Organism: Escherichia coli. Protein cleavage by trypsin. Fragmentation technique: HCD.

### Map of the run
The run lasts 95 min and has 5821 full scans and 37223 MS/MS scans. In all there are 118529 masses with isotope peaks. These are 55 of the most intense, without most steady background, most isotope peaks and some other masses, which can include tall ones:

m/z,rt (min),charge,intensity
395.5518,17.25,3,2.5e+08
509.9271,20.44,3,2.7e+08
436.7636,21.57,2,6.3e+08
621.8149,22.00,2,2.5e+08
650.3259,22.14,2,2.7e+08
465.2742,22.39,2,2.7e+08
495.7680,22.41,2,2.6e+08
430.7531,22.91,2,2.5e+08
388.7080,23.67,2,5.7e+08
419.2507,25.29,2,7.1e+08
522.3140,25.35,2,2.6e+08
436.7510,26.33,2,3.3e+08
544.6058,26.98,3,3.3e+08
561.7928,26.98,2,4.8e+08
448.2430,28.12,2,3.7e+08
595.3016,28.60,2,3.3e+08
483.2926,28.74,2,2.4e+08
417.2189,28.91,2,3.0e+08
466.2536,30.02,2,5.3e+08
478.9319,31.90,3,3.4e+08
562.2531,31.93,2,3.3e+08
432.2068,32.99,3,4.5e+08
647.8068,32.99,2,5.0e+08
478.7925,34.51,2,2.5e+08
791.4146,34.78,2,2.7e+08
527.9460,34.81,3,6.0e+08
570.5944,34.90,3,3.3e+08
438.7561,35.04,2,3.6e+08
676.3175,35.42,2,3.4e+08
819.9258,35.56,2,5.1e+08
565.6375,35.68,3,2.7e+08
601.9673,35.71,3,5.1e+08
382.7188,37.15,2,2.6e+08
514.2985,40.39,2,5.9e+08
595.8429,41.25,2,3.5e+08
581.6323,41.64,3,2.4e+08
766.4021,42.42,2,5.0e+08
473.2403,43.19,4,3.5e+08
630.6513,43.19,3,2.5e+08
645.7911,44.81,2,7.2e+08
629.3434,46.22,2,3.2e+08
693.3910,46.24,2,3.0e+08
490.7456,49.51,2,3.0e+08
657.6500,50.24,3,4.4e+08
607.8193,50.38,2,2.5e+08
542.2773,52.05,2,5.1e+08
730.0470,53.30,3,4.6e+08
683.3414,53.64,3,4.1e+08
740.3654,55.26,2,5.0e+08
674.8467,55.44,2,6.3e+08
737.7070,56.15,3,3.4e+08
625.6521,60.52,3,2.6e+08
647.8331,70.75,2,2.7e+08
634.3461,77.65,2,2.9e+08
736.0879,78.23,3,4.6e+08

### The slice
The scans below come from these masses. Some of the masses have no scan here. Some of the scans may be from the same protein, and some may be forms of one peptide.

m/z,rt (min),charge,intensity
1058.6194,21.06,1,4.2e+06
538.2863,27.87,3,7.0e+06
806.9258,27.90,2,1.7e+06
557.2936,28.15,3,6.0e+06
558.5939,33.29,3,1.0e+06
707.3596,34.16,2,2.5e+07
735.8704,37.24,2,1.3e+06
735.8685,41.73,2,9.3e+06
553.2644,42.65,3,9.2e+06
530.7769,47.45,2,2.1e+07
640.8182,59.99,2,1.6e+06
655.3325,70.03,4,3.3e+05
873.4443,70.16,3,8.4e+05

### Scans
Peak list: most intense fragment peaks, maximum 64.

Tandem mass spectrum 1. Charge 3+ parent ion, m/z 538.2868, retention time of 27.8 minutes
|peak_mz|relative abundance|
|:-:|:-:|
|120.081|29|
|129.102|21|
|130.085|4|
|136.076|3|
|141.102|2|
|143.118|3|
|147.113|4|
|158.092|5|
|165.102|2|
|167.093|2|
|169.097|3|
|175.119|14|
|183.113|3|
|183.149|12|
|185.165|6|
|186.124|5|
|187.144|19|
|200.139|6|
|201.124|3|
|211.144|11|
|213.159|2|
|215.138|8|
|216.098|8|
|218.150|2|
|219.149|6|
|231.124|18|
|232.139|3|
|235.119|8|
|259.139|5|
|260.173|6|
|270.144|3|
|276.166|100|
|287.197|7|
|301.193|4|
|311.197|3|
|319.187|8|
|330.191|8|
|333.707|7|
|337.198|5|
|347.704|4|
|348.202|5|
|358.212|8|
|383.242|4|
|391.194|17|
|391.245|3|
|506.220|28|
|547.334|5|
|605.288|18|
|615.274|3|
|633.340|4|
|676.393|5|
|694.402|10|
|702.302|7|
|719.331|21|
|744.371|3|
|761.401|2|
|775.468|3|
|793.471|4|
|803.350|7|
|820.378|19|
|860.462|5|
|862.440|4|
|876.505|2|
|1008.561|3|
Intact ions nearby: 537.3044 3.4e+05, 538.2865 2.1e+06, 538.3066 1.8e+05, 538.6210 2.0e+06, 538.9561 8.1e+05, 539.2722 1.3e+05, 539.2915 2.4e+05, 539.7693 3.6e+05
Peptide: AKHPLFVTNVDDTR
How sure: 98%
Source protein: NADH-quinone oxidoreductase subunit G (nuoG, Q8XCX2)
Peaks accounted for:
  175.119 y1+ +R
  276.166 y2+ +T
  391.194 y3+ +D
  506.220 y4+ +D
  605.288 y5+ +V
  719.331 y6+ +N
  820.378 y7+ +T
  200.139 b2+ +AK
  337.198 b3+ +H
  547.334 b5+ +PL
  694.402 b6+ +F
  347.704 b6++
  793.471 b7+ +V
  1008.561 b9+ +TN
  158.092 y1-NH3+
  259.139 y2-NH3+
  702.302 y6-NH3+
  803.350 y7-NH3+
  183.113 b2-NH3+
  319.187 b3-H2O+
  676.393 b6-H2O+
  876.505 b8-H2O+
  183.149 internal PL-CO
  201.124 internal VT
  211.144 internal PL
  216.098 internal TN
  235.119 internal HP
  348.202 internal HPL
  358.212 internal PLF
  120.081 imm. F

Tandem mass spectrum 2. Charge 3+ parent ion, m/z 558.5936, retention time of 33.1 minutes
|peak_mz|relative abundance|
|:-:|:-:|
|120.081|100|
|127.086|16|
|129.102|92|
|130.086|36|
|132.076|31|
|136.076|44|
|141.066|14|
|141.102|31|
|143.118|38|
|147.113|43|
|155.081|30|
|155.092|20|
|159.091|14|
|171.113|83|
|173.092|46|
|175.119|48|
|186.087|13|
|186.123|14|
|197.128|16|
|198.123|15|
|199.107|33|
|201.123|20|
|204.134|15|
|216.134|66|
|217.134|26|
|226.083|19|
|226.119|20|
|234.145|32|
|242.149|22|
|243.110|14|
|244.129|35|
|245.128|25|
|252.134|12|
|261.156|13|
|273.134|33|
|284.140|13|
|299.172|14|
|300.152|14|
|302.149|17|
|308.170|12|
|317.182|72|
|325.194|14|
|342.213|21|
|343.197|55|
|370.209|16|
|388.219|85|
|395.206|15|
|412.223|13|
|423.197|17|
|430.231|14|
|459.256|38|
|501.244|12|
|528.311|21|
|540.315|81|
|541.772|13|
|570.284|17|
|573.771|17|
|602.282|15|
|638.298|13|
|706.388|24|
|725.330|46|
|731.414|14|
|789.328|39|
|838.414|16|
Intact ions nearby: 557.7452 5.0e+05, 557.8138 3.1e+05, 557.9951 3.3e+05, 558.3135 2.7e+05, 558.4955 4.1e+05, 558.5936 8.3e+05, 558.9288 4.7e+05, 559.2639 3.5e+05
Peptide: NQDLGPFISHEM(+15.99)NR
How sure: 90%
Source protein: NADH-quinone oxidoreductase subunit G (nuoG, Q8XCX2)
Peaks accounted for:
  175.119 y1+ +R
  789.328 y6+
  573.771 y9++ +PFI
  602.282 y10++ +G
  243.110 b2+ +NQ
  501.244 y4-CH4SO+
  638.298 y5-CH4SO+
  725.330 y6-CH4SO+
  838.414 y7-CH4SO+
  541.772 y9-CH4SO++
  570.284 y10-CH4SO++
  226.083 b2-NH3+
  120.081 imm. F

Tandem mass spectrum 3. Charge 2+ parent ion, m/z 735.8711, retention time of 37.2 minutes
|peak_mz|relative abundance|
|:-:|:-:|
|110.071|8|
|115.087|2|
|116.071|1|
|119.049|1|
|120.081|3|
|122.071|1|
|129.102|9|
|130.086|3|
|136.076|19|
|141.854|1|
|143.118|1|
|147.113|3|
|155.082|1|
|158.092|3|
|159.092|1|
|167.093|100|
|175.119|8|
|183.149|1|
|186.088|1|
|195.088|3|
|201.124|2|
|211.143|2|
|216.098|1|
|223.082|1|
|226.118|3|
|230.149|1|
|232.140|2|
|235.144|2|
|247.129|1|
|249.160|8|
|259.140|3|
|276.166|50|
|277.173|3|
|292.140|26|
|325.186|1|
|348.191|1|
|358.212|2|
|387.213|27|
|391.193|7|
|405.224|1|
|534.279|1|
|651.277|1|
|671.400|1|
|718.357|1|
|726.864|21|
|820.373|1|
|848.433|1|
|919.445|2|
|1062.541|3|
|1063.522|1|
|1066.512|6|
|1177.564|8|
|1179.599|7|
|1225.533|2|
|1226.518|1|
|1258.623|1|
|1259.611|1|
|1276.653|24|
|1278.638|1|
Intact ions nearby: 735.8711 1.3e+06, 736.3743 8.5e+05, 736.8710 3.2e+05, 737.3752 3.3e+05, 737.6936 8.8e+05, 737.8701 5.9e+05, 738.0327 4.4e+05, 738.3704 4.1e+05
Peptide: (+57.02)-HPLFVTNVDDTR
How sure: 45%
Lower-ranked matches: H(+57.02)PLFVTNVDDTR, 45%
Source protein: NADH-quinone oxidoreductase subunit G (nuoG, Q8XCX2)
Peaks accounted for (first sequence):
  175.119 y1+ +R
  276.166 y2+ +T
  391.193 y3+ +D
  820.373 y7+
  919.445 y8+ +V
  1066.512 y9+ +F
  1179.599 y10+ +L
  1276.653 y11+ +P
  195.088 b1+ +(+57.02)-H
  292.140 b2+ +P
  405.224 b3+ +L
  158.092 y1-NH3+
  259.140 y2-NH3+
  387.213 b3-H2O+
  534.279 b4-H2O+
  848.433 b7-H2O+
  1062.541 b9-H2O+
  1063.522 b9-NH3+
  1177.564 b10-H2O+
  167.093 a1+
  726.864 p-H2O++
  183.149 internal PL-CO
  201.124 internal VT
  211.143 internal PL
  216.098 internal TN
  348.191 internal FVT
  358.212 internal PLF
  110.071 imm. H
  120.081 imm. F

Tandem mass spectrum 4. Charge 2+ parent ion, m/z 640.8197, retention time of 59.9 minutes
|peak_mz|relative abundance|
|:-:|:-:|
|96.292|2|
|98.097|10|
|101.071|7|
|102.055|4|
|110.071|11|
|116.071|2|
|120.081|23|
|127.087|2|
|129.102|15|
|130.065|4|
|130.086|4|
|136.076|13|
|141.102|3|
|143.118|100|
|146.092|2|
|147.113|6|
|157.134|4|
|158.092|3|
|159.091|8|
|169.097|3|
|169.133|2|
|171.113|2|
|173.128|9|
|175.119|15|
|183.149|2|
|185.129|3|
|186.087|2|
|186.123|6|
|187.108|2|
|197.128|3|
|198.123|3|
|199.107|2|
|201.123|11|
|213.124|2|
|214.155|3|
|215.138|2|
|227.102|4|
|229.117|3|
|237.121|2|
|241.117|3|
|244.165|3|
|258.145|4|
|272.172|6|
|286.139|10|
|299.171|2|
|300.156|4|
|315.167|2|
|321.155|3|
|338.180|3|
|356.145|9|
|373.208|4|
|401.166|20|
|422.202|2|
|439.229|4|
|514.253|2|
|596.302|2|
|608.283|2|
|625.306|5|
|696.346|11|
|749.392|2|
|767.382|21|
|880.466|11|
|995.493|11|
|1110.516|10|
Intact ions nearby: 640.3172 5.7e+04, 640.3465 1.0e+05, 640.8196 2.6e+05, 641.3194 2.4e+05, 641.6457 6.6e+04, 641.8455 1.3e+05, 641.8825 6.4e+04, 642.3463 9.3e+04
Peptide: (+57.02)-LDDIAAWTYR
How sure: 90%
Source protein: NADH-quinone oxidoreductase subunit G (nuoG, Q8XCX2)
Peaks accounted for:
  175.119 y1+ +R
  338.180 y2+ +Y
  439.229 y3+ +T
  625.306 y4+ +W
  696.346 y5+ +A
  767.382 y6+ +A
  880.466 y7+ +I
  995.493 y8+ +D
  1110.516 y9+ +D
  171.113 b1+ +(+57.02)-L
  286.139 b2+ +D
  401.166 b3+ +D
  514.253 b4+ +I
  158.092 y1-NH3+
  321.155 y2-NH3+
  422.202 y3-NH3+
  608.283 y4-NH3+
  143.118 a1+
  258.145 a2+
  157.134 internal IA-CO
  185.129 internal IA
  201.123 internal DI-CO
  229.117 internal DI
  300.156 internal DIA
  136.076 imm. Y
  159.091 imm. W

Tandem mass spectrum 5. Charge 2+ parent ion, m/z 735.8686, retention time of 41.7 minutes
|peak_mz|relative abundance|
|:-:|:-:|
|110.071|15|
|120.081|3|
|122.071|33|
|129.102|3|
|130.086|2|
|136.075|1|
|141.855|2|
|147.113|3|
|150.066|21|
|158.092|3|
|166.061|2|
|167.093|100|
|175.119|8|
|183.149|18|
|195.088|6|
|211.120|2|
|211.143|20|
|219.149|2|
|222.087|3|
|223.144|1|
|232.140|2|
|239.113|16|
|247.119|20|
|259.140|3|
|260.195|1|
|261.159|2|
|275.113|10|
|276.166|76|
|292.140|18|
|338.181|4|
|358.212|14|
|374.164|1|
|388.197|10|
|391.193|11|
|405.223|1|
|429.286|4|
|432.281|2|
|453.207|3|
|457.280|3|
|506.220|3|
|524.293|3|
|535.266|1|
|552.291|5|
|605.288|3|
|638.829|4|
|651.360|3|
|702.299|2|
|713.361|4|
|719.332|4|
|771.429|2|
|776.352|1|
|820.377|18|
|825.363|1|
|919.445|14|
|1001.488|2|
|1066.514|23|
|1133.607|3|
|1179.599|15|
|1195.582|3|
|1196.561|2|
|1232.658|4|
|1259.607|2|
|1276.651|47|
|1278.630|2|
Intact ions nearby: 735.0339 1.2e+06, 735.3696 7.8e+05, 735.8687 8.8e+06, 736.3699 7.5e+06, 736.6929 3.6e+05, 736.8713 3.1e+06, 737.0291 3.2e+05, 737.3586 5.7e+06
Against scan 1, this peptide measures about 142.12 Da lighter. Recurring here: scan 1's y1+, y2+, y3+, y4+, y5+, y6+ and y7+. Shifted by that mass: scan 1's b3+ to 195.088 (b1+ here), b5+ to 405.223 (b3+ here), b6+ to 552.291 (b4+ here), b7+ to 651.360 (b5+ here).
Peptide: (+57.02)-HPLFVTNVDDTR
How sure: 60%
Lower-ranked matches: H(+57.02)PLFVTNVDDTR, 30%
Source protein: NADH-quinone oxidoreductase subunit G (nuoG, Q8XCX2)
Peaks accounted for (first sequence):
  175.119 y1+ +R
  276.166 y2+ +T
  391.193 y3+ +D
  506.220 y4+ +D
  605.288 y5+ +V
  719.332 y6+ +N
  820.377 y7+ +T
  919.445 y8+ +V
  1066.514 y9+ +F
  1179.599 y10+ +L
  1276.651 y11+ +P
  638.829 y11++
  195.088 b1+ +(+57.02)-H
  292.140 b2+ +P
  405.223 b3+ +L
  552.291 b4+ +F
  651.360 b5+ +V
  1195.582 b10+
  158.092 y1-NH3+
  259.140 y2-NH3+
  374.164 y3-NH3+
  702.299 y6-NH3+
  167.093 a1+
  183.149 internal PL-CO
  211.143 internal PL
  261.159 internal LF
  358.212 internal PLF
  457.280 internal PLFV
  110.071 imm. H
  120.081 imm. F

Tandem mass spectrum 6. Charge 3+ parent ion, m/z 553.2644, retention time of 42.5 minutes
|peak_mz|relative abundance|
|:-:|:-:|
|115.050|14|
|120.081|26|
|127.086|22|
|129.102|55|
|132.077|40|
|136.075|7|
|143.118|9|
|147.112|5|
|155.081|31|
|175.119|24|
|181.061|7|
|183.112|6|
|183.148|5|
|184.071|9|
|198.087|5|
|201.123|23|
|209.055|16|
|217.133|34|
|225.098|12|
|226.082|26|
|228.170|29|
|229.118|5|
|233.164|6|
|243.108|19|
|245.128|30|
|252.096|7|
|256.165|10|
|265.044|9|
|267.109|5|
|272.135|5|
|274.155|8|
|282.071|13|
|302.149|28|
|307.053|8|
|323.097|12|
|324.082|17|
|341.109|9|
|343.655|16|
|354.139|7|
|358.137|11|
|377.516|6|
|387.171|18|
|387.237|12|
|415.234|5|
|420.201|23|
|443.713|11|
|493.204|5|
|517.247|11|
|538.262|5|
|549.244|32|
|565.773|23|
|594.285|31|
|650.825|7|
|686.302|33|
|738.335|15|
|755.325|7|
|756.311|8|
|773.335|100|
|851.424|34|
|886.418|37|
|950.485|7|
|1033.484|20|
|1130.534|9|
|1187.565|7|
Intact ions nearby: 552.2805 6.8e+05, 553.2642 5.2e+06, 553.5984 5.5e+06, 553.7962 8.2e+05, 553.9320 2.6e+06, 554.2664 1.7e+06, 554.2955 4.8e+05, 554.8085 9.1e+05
Compared with scan 2, the neutral mass is about 15.99 Da lighter. Shared peaks include scan 2's b2+ and y1+. Moved by the same mass, divided by the ion's charge: that scan's y6+ to 773.335, y9++ to 565.773, y10++ to 594.285.
Peptide: NQDLGPFISHEMNR
How sure: 99%
Source protein: NADH-quinone oxidoreductase subunit G (nuoG, Q8XCX2)
Peaks accounted for:
  175.119 y1+ +R
  420.201 y3+ +MN
  549.244 y4+ +E
  686.302 y5+ +H
  343.655 y5++
  773.335 y6+ +S
  387.171 y6++
  886.418 y7+ +I
  443.713 y7++
  1033.484 y8+ +F
  517.247 y8++
  1130.534 y9+ +P
  565.773 y9++
  1187.565 y10+ +G
  594.285 y10++
  650.825 y11++ +L
  243.108 b2+ +NQ
  358.137 b3+ +D
  272.135 y2-NH3+
  756.311 y6-NH3+
  225.098 b2-H2O+
  226.082 b2-NH3+
  341.109 b3-NH3+
  127.086 internal GP-CO
  155.081 internal GP
  183.112 internal IS-H2O
  201.123 internal IS
  217.133 internal PF-CO
  229.118 internal DL
  245.128 internal PF
  267.109 internal HE
  302.149 internal GPF
  354.139 internal SHE
  415.234 internal LGPF
  120.081 imm. F

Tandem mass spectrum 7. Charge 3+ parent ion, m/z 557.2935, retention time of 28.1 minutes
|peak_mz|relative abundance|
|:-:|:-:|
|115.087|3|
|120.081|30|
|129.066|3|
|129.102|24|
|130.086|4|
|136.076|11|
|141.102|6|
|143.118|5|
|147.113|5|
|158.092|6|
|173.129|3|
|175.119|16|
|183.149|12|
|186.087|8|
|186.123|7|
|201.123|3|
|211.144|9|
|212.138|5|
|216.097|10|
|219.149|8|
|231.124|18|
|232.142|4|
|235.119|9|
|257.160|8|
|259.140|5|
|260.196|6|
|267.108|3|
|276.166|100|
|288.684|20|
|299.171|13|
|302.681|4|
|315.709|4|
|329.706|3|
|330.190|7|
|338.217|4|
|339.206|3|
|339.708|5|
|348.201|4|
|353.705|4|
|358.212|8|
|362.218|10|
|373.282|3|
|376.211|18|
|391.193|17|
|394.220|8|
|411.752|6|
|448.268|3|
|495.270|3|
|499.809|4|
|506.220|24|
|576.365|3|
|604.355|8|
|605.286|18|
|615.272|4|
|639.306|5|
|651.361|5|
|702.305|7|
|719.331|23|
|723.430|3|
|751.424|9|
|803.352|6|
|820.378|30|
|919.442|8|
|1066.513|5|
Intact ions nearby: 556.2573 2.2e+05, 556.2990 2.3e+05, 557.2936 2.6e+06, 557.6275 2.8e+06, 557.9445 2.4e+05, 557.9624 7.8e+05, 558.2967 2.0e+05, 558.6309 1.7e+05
Compared with scan 1, the neutral mass is about 57.02 Da heavier. The peaks in common include that scan's y1+, y2+, y3+, y4+, y5+, y6+ and y7+. Shifted by that mass: that scan's b2+ to 257.160, b3+ to 394.220, b5+ to 604.355, b6+ to 751.424.
Peptide: (+57.02)-AKHPLFVTNVDDTR
How sure: 85%
Source protein: NADH-quinone oxidoreductase subunit G (nuoG, Q8XCX2)
Peaks accounted for:
  175.119 y1+ +R
  276.166 y2+ +T
  391.193 y3+ +D
  506.220 y4+ +D
  605.286 y5+ +V
  719.331 y6+ +N
  820.378 y7+ +T
  919.442 y8+ +V
  1066.513 y9+ +F
  129.066 b1+ +(+57.02)-A
  257.160 b2+ +K
  394.220 b3+ +H
  604.355 b5+ +PL
  302.681 b5++
  751.424 b6+ +F
  158.092 y1-NH3+
  259.140 y2-NH3+
  702.305 y6-NH3+
  803.352 y7-NH3+
  120.081 b2-H2O++
  576.365 a5+
  723.430 a6+
  173.129 internal VT-CO
  183.149 internal PL-CO
  201.123 internal VT
  211.144 internal PL
  216.097 internal TN
  235.119 internal HP
  348.201 internal HPL
  358.212 internal PLF
  495.270 internal HPLF

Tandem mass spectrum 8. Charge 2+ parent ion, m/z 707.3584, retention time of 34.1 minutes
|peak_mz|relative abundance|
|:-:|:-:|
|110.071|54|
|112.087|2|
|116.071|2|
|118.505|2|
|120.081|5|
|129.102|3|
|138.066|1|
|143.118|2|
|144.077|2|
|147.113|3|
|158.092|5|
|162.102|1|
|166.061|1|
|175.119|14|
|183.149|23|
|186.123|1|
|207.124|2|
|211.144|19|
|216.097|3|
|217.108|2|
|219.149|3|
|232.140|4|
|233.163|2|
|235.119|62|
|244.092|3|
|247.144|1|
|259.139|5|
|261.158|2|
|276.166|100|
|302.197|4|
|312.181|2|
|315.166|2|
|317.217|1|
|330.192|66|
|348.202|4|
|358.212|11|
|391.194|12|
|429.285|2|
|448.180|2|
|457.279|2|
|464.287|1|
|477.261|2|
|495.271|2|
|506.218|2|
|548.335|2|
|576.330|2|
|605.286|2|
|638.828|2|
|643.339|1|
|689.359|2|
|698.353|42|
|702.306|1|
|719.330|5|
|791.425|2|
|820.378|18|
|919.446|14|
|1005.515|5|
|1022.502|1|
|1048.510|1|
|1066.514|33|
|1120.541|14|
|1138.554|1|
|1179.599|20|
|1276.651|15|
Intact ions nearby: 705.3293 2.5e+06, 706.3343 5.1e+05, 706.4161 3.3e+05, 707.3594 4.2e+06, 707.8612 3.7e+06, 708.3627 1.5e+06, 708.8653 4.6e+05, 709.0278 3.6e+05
Relative to scan 1, the neutral mass is about 199.14 Da lighter. Shared peaks include that scan's y1+, y2+, y3+, y4+, y5+, y6+ and y7+. Shifted by that mass: scan 1's b5+ to 348.202 (b3+ here), b6+ to 495.271 (b4+ here).
Peptide: HPLFVTNVDDTR
How sure: 99%
Source protein: NADH-quinone oxidoreductase subunit G (nuoG, Q8XCX2)
Peaks accounted for:
  175.119 y1+ +R
  276.166 y2+ +T
  391.194 y3+ +D
  506.218 y4+ +D
  605.286 y5+ +V
  719.330 y6+ +N
  820.378 y7+ +T
  919.446 y8+ +V
  1066.514 y9+ +F
  1179.599 y10+ +L
  1276.651 y11+ +P
  638.828 y11++
  235.119 b2+ +HP
  348.202 b3+ +L
  495.271 b4+ +F
  1138.554 b10+
  158.092 y1-NH3+
  259.139 y2-NH3+
  702.306 y6-NH3+
  1048.510 y9-H2O+
  217.108 b2-H2O+
  330.192 b3-H2O+
  477.261 b4-H2O+
  576.330 b5-H2O+
  791.425 b7-H2O+
  1005.515 b9-H2O+
  1120.541 b10-H2O+
  207.124 a2+
  698.353 p-H2O++
  183.149 internal PL-CO
  211.144 internal PL
  216.097 internal TN
  219.149 internal FV-CO
  233.163 internal LF-CO
  247.144 internal FV
  261.158 internal LF
  315.166 internal VTN
  358.212 internal PLF
  457.279 internal PLFV
  110.071 imm. H
  112.087 imm. R-NH3
  120.081 imm. F

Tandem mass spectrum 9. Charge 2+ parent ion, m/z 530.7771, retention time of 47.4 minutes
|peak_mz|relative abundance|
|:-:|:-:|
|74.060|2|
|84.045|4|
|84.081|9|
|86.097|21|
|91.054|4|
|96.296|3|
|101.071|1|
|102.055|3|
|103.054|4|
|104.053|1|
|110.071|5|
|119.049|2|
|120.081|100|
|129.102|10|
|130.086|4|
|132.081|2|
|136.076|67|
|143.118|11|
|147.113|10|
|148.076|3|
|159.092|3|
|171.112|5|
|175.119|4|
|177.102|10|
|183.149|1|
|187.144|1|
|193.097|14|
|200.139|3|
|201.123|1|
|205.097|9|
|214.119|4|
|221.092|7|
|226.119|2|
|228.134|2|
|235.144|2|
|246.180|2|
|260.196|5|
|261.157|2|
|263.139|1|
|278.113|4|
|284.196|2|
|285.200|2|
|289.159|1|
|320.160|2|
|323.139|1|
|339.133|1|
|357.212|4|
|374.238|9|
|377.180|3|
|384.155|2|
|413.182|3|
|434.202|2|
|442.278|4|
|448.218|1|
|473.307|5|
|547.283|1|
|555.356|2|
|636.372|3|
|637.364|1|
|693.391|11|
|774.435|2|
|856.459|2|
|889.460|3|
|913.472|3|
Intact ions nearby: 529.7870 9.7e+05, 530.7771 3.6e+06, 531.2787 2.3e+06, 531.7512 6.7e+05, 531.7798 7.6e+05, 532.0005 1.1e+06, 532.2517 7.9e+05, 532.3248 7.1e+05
Peptide: FGYGYVNLK
How sure: 99%
Source protein: NADH-quinone oxidoreductase subunit G (nuoG, Q8XCX2)
Peaks accounted for:
  147.113 y1+ +K
  260.196 y2+ +L
  374.238 y3+ +N
  473.307 y4+ +V
  636.372 y5+ +Y
  693.391 y6+ +G
  856.459 y7+ +Y
  913.472 y8+ +G
  205.097 b2+ +FG
  129.102 y1-H2O+
  130.086 y1-NH3+
  357.212 y3-NH3+
  177.102 a2+
  193.097 internal GY-CO
  200.139 internal NL-CO
  214.119 internal VN
  221.092 internal GY
  228.134 internal NL
  235.144 internal YV-CO
  263.139 internal YV
  278.113 internal GYG
  320.160 internal GYV
  377.180 internal YVN
  384.155 internal YGY
  434.202 internal GYVN
  84.081 imm. K-NH3
  86.097 imm. L/I
  120.081 imm. F
  136.076 imm. Y

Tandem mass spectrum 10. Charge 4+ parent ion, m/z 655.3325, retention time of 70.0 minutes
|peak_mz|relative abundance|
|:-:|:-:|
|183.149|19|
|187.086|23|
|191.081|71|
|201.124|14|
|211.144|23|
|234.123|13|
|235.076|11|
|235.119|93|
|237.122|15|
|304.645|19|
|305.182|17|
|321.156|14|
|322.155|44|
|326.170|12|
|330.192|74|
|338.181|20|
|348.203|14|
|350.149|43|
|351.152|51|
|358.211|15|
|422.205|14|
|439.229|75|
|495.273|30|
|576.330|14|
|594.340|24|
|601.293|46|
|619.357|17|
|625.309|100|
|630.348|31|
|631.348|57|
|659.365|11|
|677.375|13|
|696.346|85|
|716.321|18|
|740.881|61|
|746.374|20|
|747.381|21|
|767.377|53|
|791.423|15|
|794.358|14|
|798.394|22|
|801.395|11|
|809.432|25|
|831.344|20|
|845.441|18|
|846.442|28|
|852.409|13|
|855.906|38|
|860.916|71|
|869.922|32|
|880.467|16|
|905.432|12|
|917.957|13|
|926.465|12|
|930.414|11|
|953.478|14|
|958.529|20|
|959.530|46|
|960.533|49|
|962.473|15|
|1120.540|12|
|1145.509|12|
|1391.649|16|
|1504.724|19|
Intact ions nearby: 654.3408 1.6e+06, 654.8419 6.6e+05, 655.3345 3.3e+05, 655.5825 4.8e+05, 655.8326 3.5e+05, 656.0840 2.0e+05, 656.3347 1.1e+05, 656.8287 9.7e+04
Relative to scan 8, the neutral mass is about 1204.60 Da heavier. Shared peaks include that scan's b2+, b3+ and b4+.
Peptide: HPLFVTNVDDTRLDDIAAWTYR
How sure: 99%
Source protein: NADH-quinone oxidoreductase subunit G (nuoG, Q8XCX2)
Peaks accounted for:
  338.181 y2+ +YR
  439.229 y3+ +T
  625.309 y4+ +W
  696.346 y5+ +A
  767.377 y6+ +A
  880.467 y7+ +I
  740.881 y12++
  798.394 y13++ +D
  855.906 y14++ +D
  905.432 y15++ +V
  235.119 b2+ +HP
  348.203 b3+ +L
  495.273 b4+ +F
  594.340 b5+ +V
  809.432 b7+ +TN
  869.922 b15++
  926.465 b16++ +I
  321.156 y2-NH3+
  422.205 y3-NH3+
  304.645 y4-NH3++
  330.192 b3-H2O+
  576.330 b5-H2O+
  677.375 b6-H2O+
  791.423 b7-H2O+
  1120.540 b10-H2O+
  860.916 b15-H2O++
  917.957 b16-NH3++
  953.478 b17-NH3++
  183.149 internal PL-CO
  201.124 internal VT
  211.144 internal PL
  358.211 internal PLF

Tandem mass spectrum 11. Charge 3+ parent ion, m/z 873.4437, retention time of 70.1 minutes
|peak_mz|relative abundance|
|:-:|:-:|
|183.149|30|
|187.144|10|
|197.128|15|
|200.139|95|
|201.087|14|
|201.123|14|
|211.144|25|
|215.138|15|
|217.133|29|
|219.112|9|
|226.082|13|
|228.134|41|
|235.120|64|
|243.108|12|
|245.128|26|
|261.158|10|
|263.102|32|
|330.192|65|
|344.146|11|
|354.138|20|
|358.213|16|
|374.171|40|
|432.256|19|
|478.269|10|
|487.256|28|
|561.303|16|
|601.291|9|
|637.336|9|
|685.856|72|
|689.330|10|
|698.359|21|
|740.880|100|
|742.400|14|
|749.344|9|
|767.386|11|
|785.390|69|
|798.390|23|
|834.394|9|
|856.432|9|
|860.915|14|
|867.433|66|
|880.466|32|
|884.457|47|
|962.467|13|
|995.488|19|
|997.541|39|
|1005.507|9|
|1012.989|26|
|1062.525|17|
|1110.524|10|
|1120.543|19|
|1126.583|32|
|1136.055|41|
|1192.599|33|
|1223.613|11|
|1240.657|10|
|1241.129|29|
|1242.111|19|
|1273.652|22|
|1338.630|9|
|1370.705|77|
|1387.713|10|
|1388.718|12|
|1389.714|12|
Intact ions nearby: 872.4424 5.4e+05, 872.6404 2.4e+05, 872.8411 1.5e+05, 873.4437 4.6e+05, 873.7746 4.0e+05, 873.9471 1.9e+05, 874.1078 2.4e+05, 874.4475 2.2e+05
The same neutral mass as scan 10, at another charge and at about the same time. The peaks in common include scan 10's b2+, y6+, y7+, y12++ and y13++.
Peptide: HPLFVTNVDDTRLDDIAAWTYR
How sure: 90%
Source protein: NADH-quinone oxidoreductase subunit G (nuoG, Q8XCX2)
Peaks accounted for:
  767.386 y6+
  880.466 y7+ +I
  995.488 y8+ +D
  1110.524 y9+ +D
  1223.613 y10+ +L
  740.880 y12++ +TR
  798.390 y13++ +D
  962.467 y16++ +NVD
  1012.989 y17++ +T
  1062.525 y18++ +V
  1136.055 y19++ +F
  1192.599 y20++ +L
  1241.129 y21++ +P
  235.120 b2+ +HP
  698.359 b12++
  330.192 b3-H2O+
  1005.507 b9-H2O+
  1120.543 b10-H2O+
  860.915 b15-H2O++
  867.433 p-H2O+++
  344.146 internal LDD
  358.213 internal PLF

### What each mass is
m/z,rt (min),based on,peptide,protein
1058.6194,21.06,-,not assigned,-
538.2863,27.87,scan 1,AKHPLFVTNVDDTR,nuoG
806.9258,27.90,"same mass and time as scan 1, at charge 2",AKHPLFVTNVDDTR,nuoG
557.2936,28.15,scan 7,(+57.02)-AKHPLFVTNVDDTR,nuoG
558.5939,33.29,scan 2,NQDLGPFISHEM(+15.99)NR,nuoG
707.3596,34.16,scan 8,HPLFVTNVDDTR,nuoG
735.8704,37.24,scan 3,(+57.02)-HPLFVTNVDDTR (site uncertain),nuoG
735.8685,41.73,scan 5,(+57.02)-HPLFVTNVDDTR (site uncertain),nuoG
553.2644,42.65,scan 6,NQDLGPFISHEMNR,nuoG
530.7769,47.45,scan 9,FGYGYVNLK,nuoG
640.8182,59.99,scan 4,(+57.02)-LDDIAAWTYR,nuoG
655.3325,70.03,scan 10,HPLFVTNVDDTRLDDIAAWTYR,nuoG
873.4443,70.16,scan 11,HPLFVTNVDDTRLDDIAAWTYR,nuoG

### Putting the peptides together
- Scans 1, 2, 3, 4, 5, 6, 7, 8, 9, 10 and 11: 6 peptides of NADH-quinone oxidoreductase subunit G (nuoG, Q8XCX2). These scans cover residues 137-150, 268-276 and 425-448 of its 908 residues.